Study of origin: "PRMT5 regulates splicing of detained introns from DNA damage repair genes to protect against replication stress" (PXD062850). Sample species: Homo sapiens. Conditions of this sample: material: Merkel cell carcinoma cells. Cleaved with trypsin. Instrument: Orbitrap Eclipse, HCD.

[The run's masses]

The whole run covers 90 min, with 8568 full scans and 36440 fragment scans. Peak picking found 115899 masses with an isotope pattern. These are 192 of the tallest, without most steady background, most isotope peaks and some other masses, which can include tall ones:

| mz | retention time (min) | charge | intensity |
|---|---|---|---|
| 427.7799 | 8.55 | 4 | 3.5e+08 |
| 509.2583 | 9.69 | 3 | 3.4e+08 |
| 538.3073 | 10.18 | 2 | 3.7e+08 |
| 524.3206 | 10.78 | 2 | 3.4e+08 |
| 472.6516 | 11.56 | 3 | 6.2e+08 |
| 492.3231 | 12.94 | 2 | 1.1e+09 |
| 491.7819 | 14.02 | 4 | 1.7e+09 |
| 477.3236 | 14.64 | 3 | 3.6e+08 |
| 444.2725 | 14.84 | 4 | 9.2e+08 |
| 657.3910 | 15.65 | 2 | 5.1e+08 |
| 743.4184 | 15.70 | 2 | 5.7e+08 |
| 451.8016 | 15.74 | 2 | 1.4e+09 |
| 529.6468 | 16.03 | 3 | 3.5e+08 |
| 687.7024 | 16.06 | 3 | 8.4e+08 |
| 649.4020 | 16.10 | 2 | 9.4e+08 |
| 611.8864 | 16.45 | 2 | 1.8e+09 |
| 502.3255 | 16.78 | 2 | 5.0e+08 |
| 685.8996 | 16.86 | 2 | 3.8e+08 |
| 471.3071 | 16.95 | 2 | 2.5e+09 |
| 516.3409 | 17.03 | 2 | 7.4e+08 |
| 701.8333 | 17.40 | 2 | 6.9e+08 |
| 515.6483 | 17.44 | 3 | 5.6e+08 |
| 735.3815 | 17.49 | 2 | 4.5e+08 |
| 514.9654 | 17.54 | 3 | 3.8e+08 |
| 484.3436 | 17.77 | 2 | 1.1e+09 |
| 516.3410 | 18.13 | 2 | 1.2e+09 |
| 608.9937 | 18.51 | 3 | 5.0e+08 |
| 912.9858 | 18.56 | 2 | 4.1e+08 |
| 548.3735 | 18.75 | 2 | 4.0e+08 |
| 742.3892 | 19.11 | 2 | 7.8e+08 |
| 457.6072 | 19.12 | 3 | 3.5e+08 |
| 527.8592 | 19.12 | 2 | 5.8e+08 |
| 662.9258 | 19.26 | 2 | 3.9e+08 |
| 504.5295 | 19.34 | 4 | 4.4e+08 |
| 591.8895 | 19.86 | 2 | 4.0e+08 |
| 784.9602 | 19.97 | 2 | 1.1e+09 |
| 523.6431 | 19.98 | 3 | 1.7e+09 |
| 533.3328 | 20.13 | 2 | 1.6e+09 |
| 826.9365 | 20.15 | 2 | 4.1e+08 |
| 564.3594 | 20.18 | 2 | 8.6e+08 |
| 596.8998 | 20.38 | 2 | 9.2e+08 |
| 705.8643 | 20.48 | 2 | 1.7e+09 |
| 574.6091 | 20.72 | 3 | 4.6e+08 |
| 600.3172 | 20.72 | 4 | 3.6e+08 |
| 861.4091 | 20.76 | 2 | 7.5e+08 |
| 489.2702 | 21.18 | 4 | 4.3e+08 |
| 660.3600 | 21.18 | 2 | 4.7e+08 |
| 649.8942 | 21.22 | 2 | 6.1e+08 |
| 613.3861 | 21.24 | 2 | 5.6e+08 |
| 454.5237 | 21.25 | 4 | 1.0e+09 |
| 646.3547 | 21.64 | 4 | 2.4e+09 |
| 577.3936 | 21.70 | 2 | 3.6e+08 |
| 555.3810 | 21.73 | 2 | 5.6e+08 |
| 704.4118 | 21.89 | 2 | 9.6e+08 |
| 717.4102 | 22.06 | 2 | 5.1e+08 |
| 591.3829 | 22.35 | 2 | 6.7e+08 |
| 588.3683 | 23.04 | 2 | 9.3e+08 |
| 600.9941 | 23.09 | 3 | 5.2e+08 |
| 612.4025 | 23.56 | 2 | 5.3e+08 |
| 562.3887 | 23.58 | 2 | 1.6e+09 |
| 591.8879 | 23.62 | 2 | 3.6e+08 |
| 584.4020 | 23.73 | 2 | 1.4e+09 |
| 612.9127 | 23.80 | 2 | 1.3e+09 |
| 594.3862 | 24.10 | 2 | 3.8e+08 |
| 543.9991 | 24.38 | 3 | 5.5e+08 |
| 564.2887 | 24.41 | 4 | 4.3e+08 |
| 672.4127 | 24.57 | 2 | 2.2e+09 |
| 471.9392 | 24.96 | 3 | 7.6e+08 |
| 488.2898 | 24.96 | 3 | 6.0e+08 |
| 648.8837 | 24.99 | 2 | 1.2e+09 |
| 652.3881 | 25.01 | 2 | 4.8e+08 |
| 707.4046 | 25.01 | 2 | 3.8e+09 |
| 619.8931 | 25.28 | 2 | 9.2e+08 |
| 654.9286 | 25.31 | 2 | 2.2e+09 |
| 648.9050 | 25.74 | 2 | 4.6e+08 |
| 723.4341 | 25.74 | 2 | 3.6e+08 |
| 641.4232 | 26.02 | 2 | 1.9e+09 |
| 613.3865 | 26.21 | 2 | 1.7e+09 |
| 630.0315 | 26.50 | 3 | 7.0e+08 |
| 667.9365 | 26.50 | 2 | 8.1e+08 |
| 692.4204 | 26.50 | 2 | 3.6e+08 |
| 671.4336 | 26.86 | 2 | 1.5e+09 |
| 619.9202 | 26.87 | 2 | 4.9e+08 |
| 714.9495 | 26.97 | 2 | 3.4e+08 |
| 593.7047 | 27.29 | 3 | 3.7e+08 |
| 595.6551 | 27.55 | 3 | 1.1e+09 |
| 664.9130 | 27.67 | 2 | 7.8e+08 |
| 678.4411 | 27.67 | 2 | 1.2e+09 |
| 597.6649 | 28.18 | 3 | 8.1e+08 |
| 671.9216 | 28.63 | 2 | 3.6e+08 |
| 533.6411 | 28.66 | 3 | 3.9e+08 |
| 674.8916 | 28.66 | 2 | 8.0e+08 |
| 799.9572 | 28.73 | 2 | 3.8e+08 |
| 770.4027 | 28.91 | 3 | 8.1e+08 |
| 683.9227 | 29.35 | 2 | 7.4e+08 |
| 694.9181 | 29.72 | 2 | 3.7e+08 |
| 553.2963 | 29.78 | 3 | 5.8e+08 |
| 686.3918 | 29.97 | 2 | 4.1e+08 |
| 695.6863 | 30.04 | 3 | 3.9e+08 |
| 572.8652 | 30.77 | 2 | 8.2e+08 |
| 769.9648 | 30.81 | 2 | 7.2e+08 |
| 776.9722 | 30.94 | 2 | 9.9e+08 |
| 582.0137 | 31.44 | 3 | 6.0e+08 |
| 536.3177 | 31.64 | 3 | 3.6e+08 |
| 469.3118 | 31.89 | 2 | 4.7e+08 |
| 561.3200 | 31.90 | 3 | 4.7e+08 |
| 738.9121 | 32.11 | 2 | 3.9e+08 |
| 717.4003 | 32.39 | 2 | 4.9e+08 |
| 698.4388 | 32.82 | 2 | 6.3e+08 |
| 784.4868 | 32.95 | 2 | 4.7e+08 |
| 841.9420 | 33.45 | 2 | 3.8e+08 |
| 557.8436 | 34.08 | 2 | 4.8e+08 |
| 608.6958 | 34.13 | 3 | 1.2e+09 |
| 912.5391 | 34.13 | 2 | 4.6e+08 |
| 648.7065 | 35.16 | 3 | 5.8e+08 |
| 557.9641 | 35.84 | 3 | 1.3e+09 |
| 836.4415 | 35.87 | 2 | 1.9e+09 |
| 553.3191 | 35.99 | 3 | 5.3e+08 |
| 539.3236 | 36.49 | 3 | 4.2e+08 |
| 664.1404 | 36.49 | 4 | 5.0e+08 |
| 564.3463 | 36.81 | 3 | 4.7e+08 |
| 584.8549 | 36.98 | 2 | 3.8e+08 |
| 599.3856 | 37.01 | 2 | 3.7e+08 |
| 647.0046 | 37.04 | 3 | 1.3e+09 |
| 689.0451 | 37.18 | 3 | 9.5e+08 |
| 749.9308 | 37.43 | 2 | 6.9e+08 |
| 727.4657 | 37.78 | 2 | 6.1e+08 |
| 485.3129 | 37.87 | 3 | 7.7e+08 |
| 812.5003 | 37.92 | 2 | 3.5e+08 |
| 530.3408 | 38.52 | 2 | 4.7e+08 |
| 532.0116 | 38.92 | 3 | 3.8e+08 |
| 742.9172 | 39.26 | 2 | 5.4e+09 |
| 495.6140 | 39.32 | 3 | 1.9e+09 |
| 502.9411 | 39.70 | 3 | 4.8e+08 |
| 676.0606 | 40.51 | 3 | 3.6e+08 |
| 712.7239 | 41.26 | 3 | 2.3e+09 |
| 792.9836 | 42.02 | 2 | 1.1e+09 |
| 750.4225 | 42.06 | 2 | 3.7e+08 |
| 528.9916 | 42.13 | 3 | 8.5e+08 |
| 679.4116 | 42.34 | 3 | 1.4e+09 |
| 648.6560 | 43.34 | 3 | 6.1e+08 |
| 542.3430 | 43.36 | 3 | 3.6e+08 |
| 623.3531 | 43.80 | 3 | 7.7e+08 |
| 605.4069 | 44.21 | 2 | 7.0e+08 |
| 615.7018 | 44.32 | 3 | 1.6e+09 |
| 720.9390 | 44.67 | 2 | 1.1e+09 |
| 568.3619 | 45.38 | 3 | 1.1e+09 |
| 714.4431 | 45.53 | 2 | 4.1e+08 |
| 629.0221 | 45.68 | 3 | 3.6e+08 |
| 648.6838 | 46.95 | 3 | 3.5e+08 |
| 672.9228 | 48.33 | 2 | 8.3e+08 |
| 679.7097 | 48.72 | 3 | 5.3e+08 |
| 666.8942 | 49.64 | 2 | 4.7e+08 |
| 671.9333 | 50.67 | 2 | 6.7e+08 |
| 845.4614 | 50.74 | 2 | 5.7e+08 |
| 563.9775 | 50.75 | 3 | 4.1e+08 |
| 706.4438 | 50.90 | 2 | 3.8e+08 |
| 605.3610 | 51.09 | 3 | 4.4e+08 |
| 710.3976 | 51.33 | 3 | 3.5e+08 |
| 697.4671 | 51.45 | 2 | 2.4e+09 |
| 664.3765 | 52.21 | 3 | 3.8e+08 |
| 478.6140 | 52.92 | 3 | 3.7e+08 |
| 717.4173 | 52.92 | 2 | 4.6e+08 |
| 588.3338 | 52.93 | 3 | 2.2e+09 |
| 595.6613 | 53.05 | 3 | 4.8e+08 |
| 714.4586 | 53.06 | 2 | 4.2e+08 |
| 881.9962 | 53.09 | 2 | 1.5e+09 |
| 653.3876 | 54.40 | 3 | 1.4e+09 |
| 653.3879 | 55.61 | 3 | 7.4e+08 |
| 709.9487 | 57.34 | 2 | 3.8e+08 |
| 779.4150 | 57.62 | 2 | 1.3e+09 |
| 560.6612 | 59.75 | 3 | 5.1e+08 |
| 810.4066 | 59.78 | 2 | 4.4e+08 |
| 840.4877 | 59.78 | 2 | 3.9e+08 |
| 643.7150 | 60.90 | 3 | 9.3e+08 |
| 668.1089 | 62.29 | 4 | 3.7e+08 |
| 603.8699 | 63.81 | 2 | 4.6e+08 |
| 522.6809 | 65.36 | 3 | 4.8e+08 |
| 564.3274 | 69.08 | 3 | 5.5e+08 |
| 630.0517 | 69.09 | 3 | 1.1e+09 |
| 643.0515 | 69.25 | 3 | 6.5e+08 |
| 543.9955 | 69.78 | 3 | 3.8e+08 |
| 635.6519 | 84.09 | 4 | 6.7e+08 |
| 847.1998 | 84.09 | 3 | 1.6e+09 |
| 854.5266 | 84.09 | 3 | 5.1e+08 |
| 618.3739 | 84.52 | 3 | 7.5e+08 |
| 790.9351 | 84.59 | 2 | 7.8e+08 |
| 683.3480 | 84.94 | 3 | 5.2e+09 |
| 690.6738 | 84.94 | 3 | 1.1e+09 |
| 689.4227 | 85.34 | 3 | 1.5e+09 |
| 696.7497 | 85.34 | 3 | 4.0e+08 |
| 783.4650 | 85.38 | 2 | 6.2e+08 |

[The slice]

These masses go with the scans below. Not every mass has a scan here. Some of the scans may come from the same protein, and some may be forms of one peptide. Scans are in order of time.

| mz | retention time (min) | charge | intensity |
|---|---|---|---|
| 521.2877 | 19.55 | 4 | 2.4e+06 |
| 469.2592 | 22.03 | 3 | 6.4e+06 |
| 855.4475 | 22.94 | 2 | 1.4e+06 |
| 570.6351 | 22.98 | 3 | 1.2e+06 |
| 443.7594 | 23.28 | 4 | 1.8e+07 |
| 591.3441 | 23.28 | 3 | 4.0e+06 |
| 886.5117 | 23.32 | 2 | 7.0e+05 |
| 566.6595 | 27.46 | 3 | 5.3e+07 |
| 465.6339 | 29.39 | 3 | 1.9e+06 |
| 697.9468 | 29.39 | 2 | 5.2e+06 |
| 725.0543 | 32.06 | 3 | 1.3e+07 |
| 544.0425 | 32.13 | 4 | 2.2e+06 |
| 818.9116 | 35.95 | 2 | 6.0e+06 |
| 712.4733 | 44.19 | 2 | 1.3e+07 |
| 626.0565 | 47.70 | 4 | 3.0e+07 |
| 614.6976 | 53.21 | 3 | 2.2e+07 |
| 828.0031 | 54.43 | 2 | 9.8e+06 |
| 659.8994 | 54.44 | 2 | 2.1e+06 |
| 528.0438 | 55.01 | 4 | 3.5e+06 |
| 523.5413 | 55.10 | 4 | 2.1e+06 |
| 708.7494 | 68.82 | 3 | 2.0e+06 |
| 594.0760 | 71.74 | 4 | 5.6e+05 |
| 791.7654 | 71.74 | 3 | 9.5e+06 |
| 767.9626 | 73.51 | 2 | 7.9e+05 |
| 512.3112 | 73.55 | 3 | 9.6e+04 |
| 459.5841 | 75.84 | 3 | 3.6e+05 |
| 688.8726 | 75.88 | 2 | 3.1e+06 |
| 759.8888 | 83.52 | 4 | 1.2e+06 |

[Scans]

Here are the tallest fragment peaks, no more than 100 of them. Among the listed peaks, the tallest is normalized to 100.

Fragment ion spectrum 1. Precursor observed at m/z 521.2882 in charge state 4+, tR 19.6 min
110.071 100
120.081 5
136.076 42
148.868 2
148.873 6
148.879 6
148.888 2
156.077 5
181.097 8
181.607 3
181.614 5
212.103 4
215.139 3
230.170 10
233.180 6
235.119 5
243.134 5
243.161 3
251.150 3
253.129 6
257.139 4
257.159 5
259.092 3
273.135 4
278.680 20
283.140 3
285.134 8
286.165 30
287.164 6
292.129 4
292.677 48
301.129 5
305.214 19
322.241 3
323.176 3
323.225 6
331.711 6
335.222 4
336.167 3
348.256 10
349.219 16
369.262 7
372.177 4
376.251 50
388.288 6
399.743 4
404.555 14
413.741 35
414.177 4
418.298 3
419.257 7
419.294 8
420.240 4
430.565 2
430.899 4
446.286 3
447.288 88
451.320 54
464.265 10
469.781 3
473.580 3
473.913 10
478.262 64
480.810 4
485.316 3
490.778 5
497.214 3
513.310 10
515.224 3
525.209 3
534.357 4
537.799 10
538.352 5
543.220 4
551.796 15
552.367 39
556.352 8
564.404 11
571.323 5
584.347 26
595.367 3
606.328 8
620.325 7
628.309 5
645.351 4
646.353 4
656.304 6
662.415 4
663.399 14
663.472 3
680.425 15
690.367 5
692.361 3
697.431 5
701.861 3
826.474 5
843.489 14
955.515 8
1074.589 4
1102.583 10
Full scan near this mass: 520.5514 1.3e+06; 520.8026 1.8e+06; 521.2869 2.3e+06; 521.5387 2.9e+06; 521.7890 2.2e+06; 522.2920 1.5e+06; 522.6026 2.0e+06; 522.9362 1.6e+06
Suggested sequence: [+304.2071]-AAHLEEFHYQTK[+304.2071]
Match confidence: secure
Other possibilities: none
Fragment matches:
Imm-H 110.071
Imm-F 120.081
Imm-Y 136.076
LE-28 internal 215.139
LE internal 243.134
HL internal 251.150
FH-28 internal 257.139
EE internal 259.092
HY-28 internal 273.135
FH internal 285.134
YQ internal 292.129
b_3^2 292.677
HY internal 301.129
whole tag 305.214
y_3-18^2 331.711
a_1 348.256
b_4^2 349.219
LEE internal 372.177
b_1 376.251
b_5^2 413.741
EFH internal 414.177
a_2 419.294
b_2 447.288
y_1 451.320
b_6^2 478.262
y_5^2 490.778
y_2-18 534.357
EEFH internal 543.220
b_7^2 551.796
y_2 552.367
a_3 556.352
b_3 584.347
b_8^2 620.325
y_3-18 662.415
y_3-17 663.399
y_3 680.425
b_4 697.431
b_9^2 701.861
b_5 826.474
y_4 843.489
b_6 955.515
a_7 1074.589
b_7 1102.583

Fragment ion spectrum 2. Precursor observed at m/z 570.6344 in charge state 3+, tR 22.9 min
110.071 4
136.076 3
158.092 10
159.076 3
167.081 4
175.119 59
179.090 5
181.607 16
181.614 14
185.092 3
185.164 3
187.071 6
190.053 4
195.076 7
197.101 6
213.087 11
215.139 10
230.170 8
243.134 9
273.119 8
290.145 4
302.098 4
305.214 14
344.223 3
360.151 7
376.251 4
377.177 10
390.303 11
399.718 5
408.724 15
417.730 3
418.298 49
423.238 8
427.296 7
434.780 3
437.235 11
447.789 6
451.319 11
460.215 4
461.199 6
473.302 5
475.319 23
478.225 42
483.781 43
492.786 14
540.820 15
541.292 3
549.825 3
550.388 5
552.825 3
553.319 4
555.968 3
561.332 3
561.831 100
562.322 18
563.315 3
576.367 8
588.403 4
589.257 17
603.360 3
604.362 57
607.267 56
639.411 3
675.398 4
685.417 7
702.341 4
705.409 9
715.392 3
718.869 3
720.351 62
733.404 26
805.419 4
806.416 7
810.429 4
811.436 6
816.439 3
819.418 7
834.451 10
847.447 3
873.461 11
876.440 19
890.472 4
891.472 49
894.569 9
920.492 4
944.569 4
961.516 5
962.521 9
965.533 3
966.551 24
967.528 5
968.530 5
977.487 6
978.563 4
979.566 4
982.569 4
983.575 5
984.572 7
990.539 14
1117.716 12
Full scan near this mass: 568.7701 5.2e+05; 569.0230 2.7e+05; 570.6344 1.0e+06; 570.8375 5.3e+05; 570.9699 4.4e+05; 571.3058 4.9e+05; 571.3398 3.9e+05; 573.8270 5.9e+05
Suggested sequence: [+304.2071]-IGEETGVIETSDR
Match confidence: secure
Other possibilities: none
Fragment matches:
y_1-17 158.092
TG internal 159.076
y_1 175.119
GE internal 187.071
IE-28 internal 215.139
IE internal 243.134
y_2-17 273.119
y_2 290.145
whole tag 305.214
y_3-17 360.151
y_3 377.177
a_1 390.303
b_1 418.298
y_4-18 460.215
y_4-17 461.199
b_2 475.319
y_4 478.225
a_3 576.367
y_5-18 589.257
b_3 604.362
y_5 607.267
y_6-18 702.341
a_4 705.409
b_4-18 715.392
y_6 720.351
b_4 733.404
b_5-18 816.439
y_7 819.418
b_5 834.451
b_6-18 873.461
y_8 876.440
b_6 891.472
y_9 977.487
b_7 990.539

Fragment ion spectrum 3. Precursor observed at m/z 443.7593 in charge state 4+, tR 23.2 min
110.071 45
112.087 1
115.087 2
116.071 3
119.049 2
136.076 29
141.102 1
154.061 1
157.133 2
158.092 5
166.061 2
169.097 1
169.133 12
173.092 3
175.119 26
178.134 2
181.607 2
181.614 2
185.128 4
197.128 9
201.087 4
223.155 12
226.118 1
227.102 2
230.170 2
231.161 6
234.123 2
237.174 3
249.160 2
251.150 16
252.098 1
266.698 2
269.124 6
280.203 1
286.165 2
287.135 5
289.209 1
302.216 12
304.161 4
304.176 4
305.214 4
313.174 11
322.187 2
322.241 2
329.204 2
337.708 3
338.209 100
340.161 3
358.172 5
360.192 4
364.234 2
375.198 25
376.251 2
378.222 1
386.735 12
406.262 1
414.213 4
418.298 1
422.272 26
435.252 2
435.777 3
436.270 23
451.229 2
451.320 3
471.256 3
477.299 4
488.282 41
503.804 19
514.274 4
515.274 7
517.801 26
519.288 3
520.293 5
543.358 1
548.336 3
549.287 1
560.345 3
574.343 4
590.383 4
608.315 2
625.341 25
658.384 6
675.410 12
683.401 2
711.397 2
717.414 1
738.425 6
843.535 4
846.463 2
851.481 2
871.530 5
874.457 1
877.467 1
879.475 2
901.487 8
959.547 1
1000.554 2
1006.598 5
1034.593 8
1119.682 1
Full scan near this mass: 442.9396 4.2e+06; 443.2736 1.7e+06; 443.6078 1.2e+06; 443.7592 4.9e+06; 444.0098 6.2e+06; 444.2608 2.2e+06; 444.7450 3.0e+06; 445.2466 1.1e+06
Suggested sequence: [+304.2071]-RVDPVYIHLAER
Match confidence: secure
Other possibilities: none
Fragment matches:
Imm-H 110.071
Imm-R-17 112.087
Imm-Y 136.076
LA-28 internal 157.133
y_1-17 158.092
PV-28 internal 169.133
AE-28 internal 173.092
y_1 175.119
LA internal 185.128
PV internal 197.128
AE internal 201.087
IH-28 internal 223.155
b_1^2 231.161
IH internal 251.150
y_2-17 287.135
y_2 304.161
whole tag 305.214
y_5^2 313.174
HLA internal 322.187
b_3-18^2 329.204
b_3^2 338.209
y_3-17 358.172
PVY internal 360.192
IHL internal 364.234
y_3 375.198
b_4-17^2 378.222
b_4^2 386.735
YIH internal 414.213
b_5^2 436.270
HLAE internal 451.229
y_4-17 471.256
y_4 488.282
b_6^2 517.801
b_2-17 543.358
b_7^2 574.343
y_5-17 608.315
y_5 625.341
b_3-17 658.384
b_3 675.410
y_6 738.425
a_5 843.535
b_5 871.530
y_7 901.487
y_8 1000.554
a_6 1006.598
b_6 1034.593

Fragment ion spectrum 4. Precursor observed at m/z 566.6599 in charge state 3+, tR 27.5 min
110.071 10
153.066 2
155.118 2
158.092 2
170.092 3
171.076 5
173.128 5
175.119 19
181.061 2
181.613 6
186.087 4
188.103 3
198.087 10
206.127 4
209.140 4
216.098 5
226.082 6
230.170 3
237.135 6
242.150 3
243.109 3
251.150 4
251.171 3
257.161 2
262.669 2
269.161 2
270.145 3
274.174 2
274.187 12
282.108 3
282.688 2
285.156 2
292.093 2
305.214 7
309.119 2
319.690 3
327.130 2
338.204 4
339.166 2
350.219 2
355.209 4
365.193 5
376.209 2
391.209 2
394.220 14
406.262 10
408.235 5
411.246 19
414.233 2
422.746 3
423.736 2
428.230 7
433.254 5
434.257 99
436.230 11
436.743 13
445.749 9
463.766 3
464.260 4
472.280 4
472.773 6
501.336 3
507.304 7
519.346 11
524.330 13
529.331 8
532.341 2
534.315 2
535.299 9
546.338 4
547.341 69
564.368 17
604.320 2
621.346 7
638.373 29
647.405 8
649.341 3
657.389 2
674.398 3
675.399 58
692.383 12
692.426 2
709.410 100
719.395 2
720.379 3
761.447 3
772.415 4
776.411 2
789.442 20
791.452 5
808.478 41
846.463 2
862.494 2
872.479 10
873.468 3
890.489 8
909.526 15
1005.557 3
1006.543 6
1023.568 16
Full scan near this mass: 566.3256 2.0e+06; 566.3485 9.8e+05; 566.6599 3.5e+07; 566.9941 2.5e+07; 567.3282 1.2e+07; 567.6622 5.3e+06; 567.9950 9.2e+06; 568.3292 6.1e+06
Suggested sequence: [+304.2071]-ELQNTVANLHVR
Match confidence: secure
Other possibilities: none
Fragment matches:
Imm-H 110.071
y_1-17 158.092
y_1 175.119
AN internal 186.087
NT-28 internal 188.103
NT-18 internal 198.087
y_3^2 206.127
HV-28 internal 209.140
NT internal 216.098
HV internal 237.135
LQ internal 242.150
QN internal 243.109
LH internal 251.150
y_2-17 257.161
y_4^2 262.669
y_2 274.187
VAN internal 285.156
whole tag 305.214
y_5^2 319.690
LHV internal 350.219
y_6^2 355.209
NLH internal 365.193
y_3-17 394.220
a_1 406.262
y_3 411.246
b_1 434.257
ANLH internal 436.230
NLHV internal 464.260
y_4-17 507.304
a_2 519.346
y_4 524.330
b_2-18 529.331
b_2 547.341
y_5-17 621.346
y_5 638.373
a_3 647.405
b_3-18 657.389
b_3 675.399
y_6-17 692.383
y_6 709.410
a_4 761.447
b_4-17 772.415
b_4 789.442
y_7-17 791.452
y_7 808.478
a_5 862.494
b_5-18 872.479
b_5-17 873.468
b_5 890.489
y_8 909.526
y_9-18 1005.557
y_9-17 1006.543
y_9 1023.568

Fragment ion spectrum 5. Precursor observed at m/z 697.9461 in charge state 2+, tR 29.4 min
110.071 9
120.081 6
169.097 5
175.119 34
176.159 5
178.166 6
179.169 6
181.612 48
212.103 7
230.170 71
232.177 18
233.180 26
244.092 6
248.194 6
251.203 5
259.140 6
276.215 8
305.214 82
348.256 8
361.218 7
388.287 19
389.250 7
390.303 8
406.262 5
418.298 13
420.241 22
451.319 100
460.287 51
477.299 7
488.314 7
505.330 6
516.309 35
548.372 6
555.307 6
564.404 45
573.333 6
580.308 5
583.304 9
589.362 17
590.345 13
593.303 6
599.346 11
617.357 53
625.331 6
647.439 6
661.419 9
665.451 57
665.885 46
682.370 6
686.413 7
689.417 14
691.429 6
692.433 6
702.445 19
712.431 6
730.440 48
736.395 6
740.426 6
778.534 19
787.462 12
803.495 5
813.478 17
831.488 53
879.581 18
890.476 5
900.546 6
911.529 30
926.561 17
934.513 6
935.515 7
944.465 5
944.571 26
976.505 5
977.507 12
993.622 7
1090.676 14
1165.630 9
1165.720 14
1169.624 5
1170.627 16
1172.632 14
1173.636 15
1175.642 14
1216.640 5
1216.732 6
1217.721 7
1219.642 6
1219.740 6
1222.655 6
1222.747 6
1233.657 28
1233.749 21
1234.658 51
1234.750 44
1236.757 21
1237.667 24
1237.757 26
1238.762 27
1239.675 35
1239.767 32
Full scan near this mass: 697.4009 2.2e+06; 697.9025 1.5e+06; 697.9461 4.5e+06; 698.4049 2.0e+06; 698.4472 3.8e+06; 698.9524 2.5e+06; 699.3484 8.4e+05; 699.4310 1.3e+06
Suggested sequence: [+304.2071]-PNTLTLK[+304.2071]
Match confidence: secure
Other possibilities: none
Fragment matches:
whole tag 305.214
y_1 451.319
a_2 488.314
b_2 516.309
y_2 564.404
a_3 589.362
b_3-18 599.346
b_3 617.357
y_3-18 647.439
y_3 665.451
a_4 702.445
b_4-18 712.431
b_4 730.440
y_4 778.534
a_5 803.495
b_5-18 813.478
b_5 831.488
y_5 879.581
b_6-18 926.561
b_6 944.571
y_6 993.622

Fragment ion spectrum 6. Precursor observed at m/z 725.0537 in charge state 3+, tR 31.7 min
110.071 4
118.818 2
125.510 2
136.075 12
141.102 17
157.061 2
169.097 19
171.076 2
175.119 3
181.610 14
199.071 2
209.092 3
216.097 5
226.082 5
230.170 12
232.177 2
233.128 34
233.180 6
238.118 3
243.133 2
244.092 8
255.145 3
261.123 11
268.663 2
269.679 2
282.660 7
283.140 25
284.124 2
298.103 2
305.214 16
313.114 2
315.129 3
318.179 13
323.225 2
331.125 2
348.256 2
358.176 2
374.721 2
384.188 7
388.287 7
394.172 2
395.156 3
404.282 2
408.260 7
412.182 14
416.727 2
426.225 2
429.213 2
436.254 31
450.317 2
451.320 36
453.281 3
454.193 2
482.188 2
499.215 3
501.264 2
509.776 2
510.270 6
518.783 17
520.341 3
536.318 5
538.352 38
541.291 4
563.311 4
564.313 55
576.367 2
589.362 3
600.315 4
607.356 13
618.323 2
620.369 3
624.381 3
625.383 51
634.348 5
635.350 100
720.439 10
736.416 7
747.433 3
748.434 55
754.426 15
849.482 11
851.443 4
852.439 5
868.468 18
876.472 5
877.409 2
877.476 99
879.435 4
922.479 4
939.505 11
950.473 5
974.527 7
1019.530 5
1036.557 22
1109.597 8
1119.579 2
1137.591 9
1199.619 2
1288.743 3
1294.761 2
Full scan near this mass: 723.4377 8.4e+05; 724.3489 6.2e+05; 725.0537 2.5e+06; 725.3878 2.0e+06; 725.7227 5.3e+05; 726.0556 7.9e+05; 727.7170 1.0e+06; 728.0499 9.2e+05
Suggested sequence: [+304.2071]-MQALEPYPANESSK[+304.2071]
Match confidence: secure
Other possibilities: none
Fragment matches:
Imm-Y 136.075
PA-28 internal 141.102
PA internal 169.097
NE-28 internal 216.097
NE-18 internal 226.082
PY-28 internal 233.128
LE internal 243.133
NE internal 244.092
PY internal 261.123
y_2^2 269.679
PAN internal 283.140
whole tag 305.214
NES-18 internal 313.114
ANE internal 315.129
NES internal 331.125
PYP internal 358.176
a_1 408.260
PANE internal 412.182
y_5-17^2 426.225
PYPA internal 429.213
b_1 436.254
y_1 451.320
PANES internal 499.215
y_7-18^2 509.776
y_7-17^2 510.270
y_7^2 518.783
y_2-18 520.341
a_2 536.318
y_2 538.352
b_2 564.313
y_8^2 600.315
a_3 607.356
b_3-17 618.323
y_3 625.383
b_3 635.350
a_4 720.439
y_4-18 736.416
b_4 748.434
y_4 754.426
a_5 849.482
y_5-17 851.443
y_5 868.468
b_5 877.476
y_6-17 922.479
y_6 939.505
b_6 974.527
y_7-17 1019.530
y_7 1036.557
a_7 1109.597
b_7-18 1119.579
b_7 1137.591
y_8 1199.619

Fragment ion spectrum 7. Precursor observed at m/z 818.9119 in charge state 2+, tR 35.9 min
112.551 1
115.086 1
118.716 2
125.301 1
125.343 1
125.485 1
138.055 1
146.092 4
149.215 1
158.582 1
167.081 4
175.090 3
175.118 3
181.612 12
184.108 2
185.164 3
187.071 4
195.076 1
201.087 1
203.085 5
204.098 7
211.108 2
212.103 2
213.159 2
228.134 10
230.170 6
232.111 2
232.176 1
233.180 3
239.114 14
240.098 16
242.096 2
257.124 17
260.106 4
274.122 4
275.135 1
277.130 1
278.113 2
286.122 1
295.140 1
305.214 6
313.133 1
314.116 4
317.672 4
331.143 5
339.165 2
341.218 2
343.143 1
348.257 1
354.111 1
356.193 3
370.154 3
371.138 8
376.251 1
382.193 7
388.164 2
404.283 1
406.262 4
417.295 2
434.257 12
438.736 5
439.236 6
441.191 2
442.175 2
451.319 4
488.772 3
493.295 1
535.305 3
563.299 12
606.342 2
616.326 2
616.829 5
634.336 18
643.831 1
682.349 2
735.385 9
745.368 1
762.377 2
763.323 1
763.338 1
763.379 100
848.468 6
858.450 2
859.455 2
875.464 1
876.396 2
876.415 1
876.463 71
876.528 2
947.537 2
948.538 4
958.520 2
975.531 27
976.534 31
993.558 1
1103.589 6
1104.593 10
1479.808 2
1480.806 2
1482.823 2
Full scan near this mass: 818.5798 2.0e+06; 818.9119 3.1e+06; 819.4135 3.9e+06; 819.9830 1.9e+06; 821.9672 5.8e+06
Suggested sequence: [+304.2071]-EEAELVQQMAAN
Match confidence: secure
Other possibilities: none
Fragment matches:
MA-28 internal 175.090
LV-28 internal 185.164
y_2-17 187.071
EA internal 201.087
MA internal 203.085
y_2 204.098
LV internal 213.159
VQ internal 228.134
QM-28 internal 232.111
y_3-18 257.124
QM internal 260.106
MAA internal 274.122
y_3 275.135
whole tag 305.214
QMA internal 331.143
LVQ internal 341.218
VQQ internal 356.193
y_4-18 388.164
a_1 406.262
b_1 434.257
a_2 535.305
b_2 563.299
a_3 606.342
b_3-18 616.326
b_3 634.336
a_4 735.385
b_4-18 745.368
b_4 763.379
a_5 848.468
b_5-18 858.450
b_5 876.463
a_6 947.537
b_6 975.531
b_6 isotope 976.534
b_7 1103.589

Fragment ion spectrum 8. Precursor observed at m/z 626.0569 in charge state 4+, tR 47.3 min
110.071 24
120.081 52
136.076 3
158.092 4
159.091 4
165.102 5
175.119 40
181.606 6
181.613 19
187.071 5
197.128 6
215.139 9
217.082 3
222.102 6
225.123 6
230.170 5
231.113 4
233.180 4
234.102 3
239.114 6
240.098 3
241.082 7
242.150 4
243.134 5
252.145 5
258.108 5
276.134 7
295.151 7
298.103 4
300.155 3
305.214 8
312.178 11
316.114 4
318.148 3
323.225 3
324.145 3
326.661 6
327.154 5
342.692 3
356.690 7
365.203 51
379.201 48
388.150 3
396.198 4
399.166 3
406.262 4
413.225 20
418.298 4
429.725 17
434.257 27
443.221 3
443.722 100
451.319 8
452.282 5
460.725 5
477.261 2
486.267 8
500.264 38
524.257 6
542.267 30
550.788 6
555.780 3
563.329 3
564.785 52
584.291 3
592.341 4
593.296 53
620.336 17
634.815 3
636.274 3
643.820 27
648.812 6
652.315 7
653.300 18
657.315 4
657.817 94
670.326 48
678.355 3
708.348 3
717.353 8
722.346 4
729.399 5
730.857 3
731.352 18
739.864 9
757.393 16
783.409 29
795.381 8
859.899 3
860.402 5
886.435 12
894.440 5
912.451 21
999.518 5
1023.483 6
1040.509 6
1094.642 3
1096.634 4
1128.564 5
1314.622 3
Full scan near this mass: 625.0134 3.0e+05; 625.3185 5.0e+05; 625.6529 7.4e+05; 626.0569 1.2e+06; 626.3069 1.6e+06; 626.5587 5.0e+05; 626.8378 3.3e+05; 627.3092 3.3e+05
Suggested sequence: [+304.2071]-EWHELEGEFQELQETHR
Match confidence: secure
Other possibilities: none
Fragment matches:
Imm-H 110.071
Imm-F 120.081
y_1-17 158.092
Imm-W 159.091
y_1 175.119
EG internal 187.071
EL-28 internal 215.139
EL-18 internal 225.123
TH internal 239.114
QE-18 internal 240.098
LQ internal 242.150
EL internal 243.134
QE internal 258.108
FQ internal 276.134
y_2-17 295.151
EGE-18 internal 298.103
LEG internal 300.155
whole tag 305.214
y_2 312.178
EGE internal 316.114
WH internal 324.145
y_5-18^2 326.661
y_5-17^2 327.154
b_3^2 379.201
y_3-17 396.198
a_1 406.262
y_3 413.225
b_1 434.257
b_4^2 443.722
b_5^2 500.264
y_4-18 524.257
y_4 542.267
b_6-18^2 555.780
b_6^2 564.785
b_7-18^2 584.291
a_2 592.341
b_7^2 593.296
b_2 620.336
b_8-18^2 648.812
y_5-18 652.315
y_5-17 653.300
b_8^2 657.817
y_5 670.326
b_9-18^2 722.346
a_3 729.399
b_9^2 731.352
b_3 757.393
y_6 783.409
b_10^2 795.381
b_11^2 859.899
b_11^2 isotope 860.402
b_4 886.435
y_7-18 894.440
y_7 912.451
b_5 999.518
y_8-17 1023.483
y_8 1040.509
b_6 1128.564
b_8 1314.622

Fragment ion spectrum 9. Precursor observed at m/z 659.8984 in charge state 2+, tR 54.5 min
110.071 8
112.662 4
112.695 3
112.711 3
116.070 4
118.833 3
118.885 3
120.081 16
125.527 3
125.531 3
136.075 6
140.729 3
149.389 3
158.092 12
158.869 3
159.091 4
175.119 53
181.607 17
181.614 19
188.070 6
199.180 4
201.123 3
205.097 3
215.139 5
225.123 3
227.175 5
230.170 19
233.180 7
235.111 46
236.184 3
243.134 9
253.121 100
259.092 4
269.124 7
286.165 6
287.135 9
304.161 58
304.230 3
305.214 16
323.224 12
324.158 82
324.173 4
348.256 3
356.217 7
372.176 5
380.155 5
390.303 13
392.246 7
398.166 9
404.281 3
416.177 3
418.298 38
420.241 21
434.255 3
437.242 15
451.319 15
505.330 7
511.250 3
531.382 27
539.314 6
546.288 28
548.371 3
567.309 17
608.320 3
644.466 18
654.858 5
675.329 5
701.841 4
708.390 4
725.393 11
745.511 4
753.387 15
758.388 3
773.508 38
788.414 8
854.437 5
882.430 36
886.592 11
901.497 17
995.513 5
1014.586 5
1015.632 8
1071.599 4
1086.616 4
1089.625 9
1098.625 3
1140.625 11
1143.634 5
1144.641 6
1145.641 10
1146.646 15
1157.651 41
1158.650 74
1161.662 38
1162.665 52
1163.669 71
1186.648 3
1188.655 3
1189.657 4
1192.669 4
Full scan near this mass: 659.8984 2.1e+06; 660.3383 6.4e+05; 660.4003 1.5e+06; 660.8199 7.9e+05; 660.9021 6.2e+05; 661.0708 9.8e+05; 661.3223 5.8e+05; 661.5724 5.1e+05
Suggested sequence: [+304.2071]-LLLELEER
Match confidence: secure
Other possibilities: none
Fragment matches:
y_1-17 158.092
y_1 175.119
y_2-17 287.135
y_2 304.161
whole tag 305.214
LLE internal 356.217
ELE internal 372.176
a_1 390.303
y_3-17 416.177
b_1 418.298
b_2 531.382
y_4 546.288
b_3 644.466
y_5 675.329
a_4 745.511
b_4 773.508
y_6 788.414
b_5 886.592
y_7 901.497
b_6 1015.632

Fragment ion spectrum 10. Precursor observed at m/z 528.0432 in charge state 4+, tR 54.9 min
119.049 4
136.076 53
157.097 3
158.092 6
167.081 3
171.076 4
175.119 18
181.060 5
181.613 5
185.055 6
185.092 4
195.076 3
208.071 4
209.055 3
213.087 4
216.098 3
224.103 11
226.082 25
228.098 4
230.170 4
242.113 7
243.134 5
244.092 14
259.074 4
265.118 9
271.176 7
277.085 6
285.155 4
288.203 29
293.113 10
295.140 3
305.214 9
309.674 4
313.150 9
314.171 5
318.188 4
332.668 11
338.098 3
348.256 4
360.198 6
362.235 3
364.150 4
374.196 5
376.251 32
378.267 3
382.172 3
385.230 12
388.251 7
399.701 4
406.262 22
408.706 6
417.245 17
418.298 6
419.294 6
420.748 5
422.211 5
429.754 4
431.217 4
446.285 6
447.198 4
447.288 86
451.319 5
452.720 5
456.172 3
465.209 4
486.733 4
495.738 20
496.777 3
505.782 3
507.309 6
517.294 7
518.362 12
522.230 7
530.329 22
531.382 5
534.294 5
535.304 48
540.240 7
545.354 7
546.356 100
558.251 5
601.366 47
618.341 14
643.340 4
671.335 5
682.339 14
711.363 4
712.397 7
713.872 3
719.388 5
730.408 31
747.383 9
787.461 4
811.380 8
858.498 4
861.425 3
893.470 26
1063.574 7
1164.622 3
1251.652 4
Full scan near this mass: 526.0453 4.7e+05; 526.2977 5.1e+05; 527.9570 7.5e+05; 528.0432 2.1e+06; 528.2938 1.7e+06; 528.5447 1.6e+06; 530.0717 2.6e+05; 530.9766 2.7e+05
Suggested sequence: [+304.2071]-AAVPSGASTGIYEALELR
Match confidence: secure
Other possibilities: none
Fragment matches:
Imm-Y 136.076
PS-28 internal 157.097
y_1-17 158.092
PS-18 internal 167.081
y_1 175.119
PS internal 185.092
SGA internal 216.098
PSG-18 internal 224.103
PSG internal 242.113
LE internal 243.134
YE-28 internal 265.118
y_2-17 271.176
y_2 288.203
YE internal 293.113
whole tag 305.214
PSGA internal 313.150
EAL internal 314.171
a_1 348.256
YEA internal 364.150
b_1 376.251
y_3 417.245
a_2 419.294
b_2 447.288
a_3 518.362
y_4 530.329
b_3 546.356
y_5 601.366
y_6-18 712.397
y_6 730.408
b_6 787.461
b_7 858.498
y_7 893.470
y_9 1063.574
y_10 1164.622
y_11 1251.652

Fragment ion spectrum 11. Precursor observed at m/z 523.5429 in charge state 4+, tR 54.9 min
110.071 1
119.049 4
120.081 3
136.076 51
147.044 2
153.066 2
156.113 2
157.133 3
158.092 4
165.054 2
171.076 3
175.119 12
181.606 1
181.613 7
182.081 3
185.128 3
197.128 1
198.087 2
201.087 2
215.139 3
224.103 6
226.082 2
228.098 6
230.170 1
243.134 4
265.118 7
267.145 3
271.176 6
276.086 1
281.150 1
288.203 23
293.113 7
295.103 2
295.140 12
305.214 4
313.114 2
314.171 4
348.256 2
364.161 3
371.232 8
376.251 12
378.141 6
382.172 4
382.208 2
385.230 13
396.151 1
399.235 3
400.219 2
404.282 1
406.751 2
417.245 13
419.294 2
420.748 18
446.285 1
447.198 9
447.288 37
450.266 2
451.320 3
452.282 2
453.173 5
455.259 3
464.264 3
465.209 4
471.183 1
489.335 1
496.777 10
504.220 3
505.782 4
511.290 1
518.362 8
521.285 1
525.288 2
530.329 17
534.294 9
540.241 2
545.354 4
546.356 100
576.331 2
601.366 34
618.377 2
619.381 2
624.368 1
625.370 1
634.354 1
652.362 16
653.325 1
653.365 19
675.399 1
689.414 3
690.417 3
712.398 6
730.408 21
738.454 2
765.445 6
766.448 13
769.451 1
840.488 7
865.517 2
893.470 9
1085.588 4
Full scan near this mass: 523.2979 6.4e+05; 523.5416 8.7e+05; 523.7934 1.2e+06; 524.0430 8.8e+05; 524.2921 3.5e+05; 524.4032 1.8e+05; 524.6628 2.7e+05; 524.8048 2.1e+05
Relative to scan 10, the neutral mass is about 18.00 Da lighter. Recurring here: scan 10's b_3, y_1, y_2, y_3, y_4, y_5, y_6 and y_7. Shifted by that mass: scan 10's b_6 to 769.451, b_7 to 840.488.
Suggested sequence: [+304.2071]-AAVPS[-18.0106]GASTGIYEALELR
Match confidence: probable
Other possibilities: none
Fragment matches:
Imm-Y 136.076
AL-28 internal 157.133
y_1-17 158.092
y_1 175.119
AL internal 185.128
VP internal 197.128
S[-18.0106]GA internal 198.087
EA internal 201.087
LE-28 internal 215.139
PS[-18.0106]G internal 224.103
LE internal 243.134
YE-28 internal 265.118
y_2-17 271.176
y_2 288.203
YE internal 293.113
PS[-18.0106]GA internal 295.140
whole tag 305.214
EAL internal 314.171
a_1 348.256
b_1 376.251
PS[-18.0106]GAS internal 382.172
y_3-18 399.235
y_3-17 400.219
y_3 417.245
a_2 419.294
b_2 447.288
a_3 518.362
y_4 530.329
b_3 546.356
y_5 601.366
y_6-18 712.398
y_6 730.408
b_6 769.451
b_7 840.488
y_7 893.470
b_10 1085.588

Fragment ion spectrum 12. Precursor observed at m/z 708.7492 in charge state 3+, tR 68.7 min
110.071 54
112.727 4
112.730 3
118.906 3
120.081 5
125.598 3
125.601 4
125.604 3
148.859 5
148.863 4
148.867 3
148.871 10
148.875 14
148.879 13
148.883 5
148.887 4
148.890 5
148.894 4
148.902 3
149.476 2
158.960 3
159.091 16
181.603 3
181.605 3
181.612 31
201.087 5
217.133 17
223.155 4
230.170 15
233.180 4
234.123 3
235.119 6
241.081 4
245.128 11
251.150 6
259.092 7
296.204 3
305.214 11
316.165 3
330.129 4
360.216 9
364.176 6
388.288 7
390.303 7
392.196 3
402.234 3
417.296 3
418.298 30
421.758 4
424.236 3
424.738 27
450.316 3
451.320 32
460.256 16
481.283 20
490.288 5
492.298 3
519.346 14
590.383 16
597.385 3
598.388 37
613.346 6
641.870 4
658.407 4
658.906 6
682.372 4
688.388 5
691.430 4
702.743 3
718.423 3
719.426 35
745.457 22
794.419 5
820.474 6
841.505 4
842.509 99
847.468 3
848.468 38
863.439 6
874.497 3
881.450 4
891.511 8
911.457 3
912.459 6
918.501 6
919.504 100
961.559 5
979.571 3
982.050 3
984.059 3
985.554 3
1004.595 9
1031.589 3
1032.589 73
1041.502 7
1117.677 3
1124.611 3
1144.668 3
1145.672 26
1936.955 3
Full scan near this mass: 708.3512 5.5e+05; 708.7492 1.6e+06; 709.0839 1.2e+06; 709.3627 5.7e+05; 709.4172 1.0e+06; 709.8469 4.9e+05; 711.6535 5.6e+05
Suggested sequence: [+304.2071]-ITAEEALLHPFFK[+304.2071]
Match confidence: secure
Other possibilities: none
Fragment matches:
Imm-H 110.071
Imm-F 120.081
AE internal 201.087
PF-28 internal 217.133
LH-28 internal 223.155
HP internal 235.119
EE-18 internal 241.081
PF internal 245.128
LH internal 251.150
EE internal 259.092
whole tag 305.214
AEE internal 330.129
a_1 390.303
PFF internal 392.196
b_1 418.298
y_4^2 421.758
y_1 451.320
y_5^2 490.288
b_2 519.346
b_3 590.383
y_2 598.388
b_9^2 641.870
a_4 691.430
p-18^3 702.743
b_4 719.426
y_3 745.457
a_5 820.474
y_4 842.509
b_5 848.468
a_6 891.511
b_6 919.504
y_5 979.571
a_7 1004.595
b_7 1032.589
a_8 1117.677
b_8 1145.672

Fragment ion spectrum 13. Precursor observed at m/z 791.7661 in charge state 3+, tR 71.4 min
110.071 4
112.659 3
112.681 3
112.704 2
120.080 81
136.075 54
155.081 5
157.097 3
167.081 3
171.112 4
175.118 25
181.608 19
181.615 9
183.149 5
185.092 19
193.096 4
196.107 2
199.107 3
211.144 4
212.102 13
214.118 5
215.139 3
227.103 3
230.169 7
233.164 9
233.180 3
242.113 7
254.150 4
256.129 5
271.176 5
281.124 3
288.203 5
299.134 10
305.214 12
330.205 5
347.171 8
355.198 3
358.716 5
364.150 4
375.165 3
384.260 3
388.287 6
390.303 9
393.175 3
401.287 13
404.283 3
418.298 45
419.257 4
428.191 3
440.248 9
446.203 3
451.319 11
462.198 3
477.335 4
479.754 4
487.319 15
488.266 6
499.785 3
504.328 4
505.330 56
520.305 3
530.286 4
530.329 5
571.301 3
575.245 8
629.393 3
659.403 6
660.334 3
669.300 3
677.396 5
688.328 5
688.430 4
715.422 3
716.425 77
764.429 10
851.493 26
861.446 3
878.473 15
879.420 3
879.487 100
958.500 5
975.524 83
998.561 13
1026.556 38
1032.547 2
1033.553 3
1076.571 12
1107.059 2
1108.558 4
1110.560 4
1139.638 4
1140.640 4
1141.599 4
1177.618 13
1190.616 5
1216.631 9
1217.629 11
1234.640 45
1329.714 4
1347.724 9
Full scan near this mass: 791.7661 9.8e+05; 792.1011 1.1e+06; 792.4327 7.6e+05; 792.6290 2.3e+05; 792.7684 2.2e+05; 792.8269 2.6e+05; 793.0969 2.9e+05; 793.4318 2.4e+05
Suggested sequence: [+304.2071]-LSPGGYFIGTTPNSFELIR
Match confidence: secure
Other possibilities: none
Fragment matches:
Imm-F 120.080
Imm-Y 136.075
PG internal 155.081
SP-28 internal 157.097
SP-18 internal 167.081
IG internal 171.112
y_1 175.118
SP internal 185.092
TP internal 199.107
PN internal 212.102
SPG internal 242.113
y_2-17 271.176
PNS-18 internal 281.124
y_2 288.203
PNS internal 299.134
whole tag 305.214
SFE internal 364.150
PGGY internal 375.165
y_3-17 384.260
a_1 390.303
y_3 401.287
b_1 418.298
PNSF internal 446.203
a_2 477.335
y_8-17^2 479.754
b_2-18 487.319
y_8^2 488.266
b_2 505.330
y_4 530.329
PNSFE internal 575.245
b_4 659.403
y_5 677.396
PNSFEL internal 688.328
a_5 688.430
b_5 716.425
y_6 764.429
a_6 851.493
y_7-17 861.446
y_7 878.473
b_6 879.487
y_8-17 958.500
y_8 975.524
a_7 998.561
b_7 1026.556
y_9 1076.571
b_8 1139.638
b_8 isotope 1140.640
y_10 1177.618
y_11-18 1216.631
y_11-18 isotope 1217.629
y_11 1234.640
y_12-18 1329.714
y_12 1347.724

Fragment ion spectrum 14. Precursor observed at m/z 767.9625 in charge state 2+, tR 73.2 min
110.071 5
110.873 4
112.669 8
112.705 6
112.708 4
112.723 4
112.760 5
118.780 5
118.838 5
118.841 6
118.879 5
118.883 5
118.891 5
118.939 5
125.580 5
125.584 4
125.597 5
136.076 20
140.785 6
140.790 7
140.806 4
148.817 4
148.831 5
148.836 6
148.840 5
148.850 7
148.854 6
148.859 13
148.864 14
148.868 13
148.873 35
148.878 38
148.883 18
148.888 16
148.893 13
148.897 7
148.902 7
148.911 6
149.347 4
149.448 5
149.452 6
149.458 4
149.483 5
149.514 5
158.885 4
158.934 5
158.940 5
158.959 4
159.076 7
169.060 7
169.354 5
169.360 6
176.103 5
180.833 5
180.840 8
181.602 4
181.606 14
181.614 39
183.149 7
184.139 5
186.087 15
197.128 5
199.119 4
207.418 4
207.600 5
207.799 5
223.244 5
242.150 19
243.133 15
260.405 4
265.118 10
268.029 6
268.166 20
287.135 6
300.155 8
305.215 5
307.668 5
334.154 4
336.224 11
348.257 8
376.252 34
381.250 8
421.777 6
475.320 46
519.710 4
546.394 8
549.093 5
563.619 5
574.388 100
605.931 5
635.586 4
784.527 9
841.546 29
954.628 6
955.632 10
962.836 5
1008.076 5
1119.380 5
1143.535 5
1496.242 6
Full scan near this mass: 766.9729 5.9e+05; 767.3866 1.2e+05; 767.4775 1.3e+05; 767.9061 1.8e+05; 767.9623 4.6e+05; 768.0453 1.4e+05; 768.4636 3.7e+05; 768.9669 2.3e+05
Suggested sequence: [+304.2071]-AVVPLGLYTGQL
Match confidence: secure
Other possibilities: none
Fragment matches:
Imm-Y 136.076
y_2-18 242.150
y_2-17 243.133
PLG internal 268.166
TGQ internal 287.135
y_3-17 300.155
whole tag 305.215
a_1 348.257
b_1 376.252
PLGL internal 381.250
b_2 475.320
a_3 546.394
b_3 574.388
b_5 784.527
b_6 841.546
b_7 954.628

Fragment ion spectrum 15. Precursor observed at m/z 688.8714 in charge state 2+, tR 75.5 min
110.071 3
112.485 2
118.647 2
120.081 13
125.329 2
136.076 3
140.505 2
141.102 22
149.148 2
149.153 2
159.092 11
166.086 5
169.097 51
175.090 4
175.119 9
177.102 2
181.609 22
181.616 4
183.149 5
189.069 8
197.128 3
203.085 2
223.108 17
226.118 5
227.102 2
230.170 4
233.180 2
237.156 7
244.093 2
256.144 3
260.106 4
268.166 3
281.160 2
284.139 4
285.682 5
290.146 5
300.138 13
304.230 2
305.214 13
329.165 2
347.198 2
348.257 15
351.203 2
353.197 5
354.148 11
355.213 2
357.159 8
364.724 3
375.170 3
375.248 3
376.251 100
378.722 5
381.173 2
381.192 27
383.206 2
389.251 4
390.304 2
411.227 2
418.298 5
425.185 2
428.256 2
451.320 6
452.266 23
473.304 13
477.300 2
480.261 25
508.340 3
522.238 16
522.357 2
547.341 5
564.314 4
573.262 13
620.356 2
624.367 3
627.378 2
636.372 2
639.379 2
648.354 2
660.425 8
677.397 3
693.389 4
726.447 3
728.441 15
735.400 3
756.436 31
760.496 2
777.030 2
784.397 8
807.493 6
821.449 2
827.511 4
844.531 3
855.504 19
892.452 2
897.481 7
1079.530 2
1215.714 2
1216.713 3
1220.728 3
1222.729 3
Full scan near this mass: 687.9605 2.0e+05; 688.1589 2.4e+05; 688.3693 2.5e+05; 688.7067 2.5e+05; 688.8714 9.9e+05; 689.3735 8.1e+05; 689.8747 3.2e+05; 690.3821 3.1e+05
Suggested sequence: [+304.2071]-APPWVPAMGF
Match confidence: secure
Other possibilities: none
Fragment matches:
Imm-F 120.081
Imm-W 159.092
y_1 166.086
y_2 223.108
AMG internal 260.106
VPA internal 268.166
PAM internal 300.138
whole tag 305.214
a_1 348.257
y_3 354.148
PAMG internal 357.159
b_1 376.251
PPW internal 381.192
PWV internal 383.206
y_4 425.185
b_2 473.304
PPWV internal 480.261
y_5 522.238
PPWVPA internal 648.354
a_4 728.441
b_4 756.436
a_5 827.511
b_5 855.504

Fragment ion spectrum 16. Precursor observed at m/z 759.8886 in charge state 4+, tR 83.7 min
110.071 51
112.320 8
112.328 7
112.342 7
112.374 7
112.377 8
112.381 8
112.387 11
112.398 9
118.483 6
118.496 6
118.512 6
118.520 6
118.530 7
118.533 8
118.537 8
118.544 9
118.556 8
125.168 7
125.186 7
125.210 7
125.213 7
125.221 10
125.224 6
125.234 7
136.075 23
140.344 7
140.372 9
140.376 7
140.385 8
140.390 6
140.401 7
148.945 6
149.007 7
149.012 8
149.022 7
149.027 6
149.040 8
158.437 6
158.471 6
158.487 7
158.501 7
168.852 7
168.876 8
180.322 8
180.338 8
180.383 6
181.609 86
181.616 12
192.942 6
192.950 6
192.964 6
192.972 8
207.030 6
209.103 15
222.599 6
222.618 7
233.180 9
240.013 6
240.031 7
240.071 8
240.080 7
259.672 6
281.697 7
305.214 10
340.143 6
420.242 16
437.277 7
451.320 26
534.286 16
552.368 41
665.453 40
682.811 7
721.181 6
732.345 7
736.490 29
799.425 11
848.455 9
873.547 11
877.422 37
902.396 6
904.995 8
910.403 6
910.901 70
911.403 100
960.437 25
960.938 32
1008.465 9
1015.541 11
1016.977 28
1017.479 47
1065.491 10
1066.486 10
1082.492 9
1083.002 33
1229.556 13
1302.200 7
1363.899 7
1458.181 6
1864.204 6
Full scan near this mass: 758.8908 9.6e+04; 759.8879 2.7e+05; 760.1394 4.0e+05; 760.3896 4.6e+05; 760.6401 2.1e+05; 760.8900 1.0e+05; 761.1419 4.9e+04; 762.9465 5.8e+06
Suggested sequence: no reliable match

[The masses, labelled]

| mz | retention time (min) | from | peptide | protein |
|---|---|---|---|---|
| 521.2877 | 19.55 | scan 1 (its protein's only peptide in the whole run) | [+304.2071]-AAHLEEFHYQTK[+304.2071] | EDRF1 (rests on one peptide) |
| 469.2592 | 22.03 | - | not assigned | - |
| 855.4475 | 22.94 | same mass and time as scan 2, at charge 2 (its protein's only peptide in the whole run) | [+304.2071]-IGEETGVIETSDR | FAT1 (rests on one peptide) |
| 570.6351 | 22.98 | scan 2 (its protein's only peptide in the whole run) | [+304.2071]-IGEETGVIETSDR | FAT1 (rests on one peptide) |
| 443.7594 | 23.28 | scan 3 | [+304.2071]-RVDPVYIHLAER | ACACA |
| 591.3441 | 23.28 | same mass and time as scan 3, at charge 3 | [+304.2071]-RVDPVYIHLAER | ACACA |
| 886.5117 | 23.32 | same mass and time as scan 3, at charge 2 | [+304.2071]-RVDPVYIHLAER | ACACA |
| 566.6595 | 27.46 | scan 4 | [+304.2071]-ELQNTVANLHVR | SCAMP2 |
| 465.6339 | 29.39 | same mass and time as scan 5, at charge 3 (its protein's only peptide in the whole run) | [+304.2071]-PNTLTLK[+304.2071] | MOSPD2 (rests on one peptide) |
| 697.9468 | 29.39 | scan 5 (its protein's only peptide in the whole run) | [+304.2071]-PNTLTLK[+304.2071] | MOSPD2 (rests on one peptide) |
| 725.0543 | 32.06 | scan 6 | [+304.2071]-MQALEPYPANESSK[+304.2071] | RNMT |
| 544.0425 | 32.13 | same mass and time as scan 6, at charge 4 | [+304.2071]-MQALEPYPANESSK[+304.2071] | RNMT |
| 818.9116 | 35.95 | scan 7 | [+304.2071]-EEAELVQQMAAN | TMEM120B |
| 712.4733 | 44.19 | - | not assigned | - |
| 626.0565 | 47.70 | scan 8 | [+304.2071]-EWHELEGEFQELQETHR | TMEM120B |
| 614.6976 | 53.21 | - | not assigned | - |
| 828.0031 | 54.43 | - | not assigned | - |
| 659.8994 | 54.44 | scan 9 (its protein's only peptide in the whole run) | [+304.2071]-LLLELEER | ZNF219 (rests on one peptide) |
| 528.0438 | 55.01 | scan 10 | [+304.2071]-AAVPSGASTGIYEALELR | ENO1 (or a close relative) |
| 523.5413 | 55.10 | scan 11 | [+304.2071]-AAVPS[-18.0106]GASTGIYEALELR | ENO1 (or a close relative) |
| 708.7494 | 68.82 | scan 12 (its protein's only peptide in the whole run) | [+304.2071]-ITAEEALLHPFFK[+304.2071] | CDC7 (rests on one peptide) |
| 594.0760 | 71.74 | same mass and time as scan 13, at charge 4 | [+304.2071]-LSPGGYFIGTTPNSFELIR | RNMT |
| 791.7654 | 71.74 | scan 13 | [+304.2071]-LSPGGYFIGTTPNSFELIR | RNMT |
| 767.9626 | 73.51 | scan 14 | [+304.2071]-AVVPLGLYTGQL | TSPO |
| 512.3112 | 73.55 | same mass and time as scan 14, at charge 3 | [+304.2071]-AVVPLGLYTGQL | TSPO |
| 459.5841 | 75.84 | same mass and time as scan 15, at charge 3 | [+304.2071]-APPWVPAMGF | TSPO |
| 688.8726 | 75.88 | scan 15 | [+304.2071]-APPWVPAMGF | TSPO |
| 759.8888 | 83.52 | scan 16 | not assigned | - |

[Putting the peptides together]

- Scans 6 and 13: 2 peptides of mRNA cap guanine-N(7) methyltransferase (RNMT, O43148). These scans cover residues 308-326 and 415-428 of its 476 residues.
- Scans 7 and 8: 2 peptides of Transmembrane protein 120B (TMEM120B, A0PK00). These scans cover residues 11-27 and 71-82 of its 339 residues.
- Scans 14 and 15: 2 peptides of Translocator protein (TSPO, P30536). These scans cover residues 2-11 and 78-89 of its 169 residues.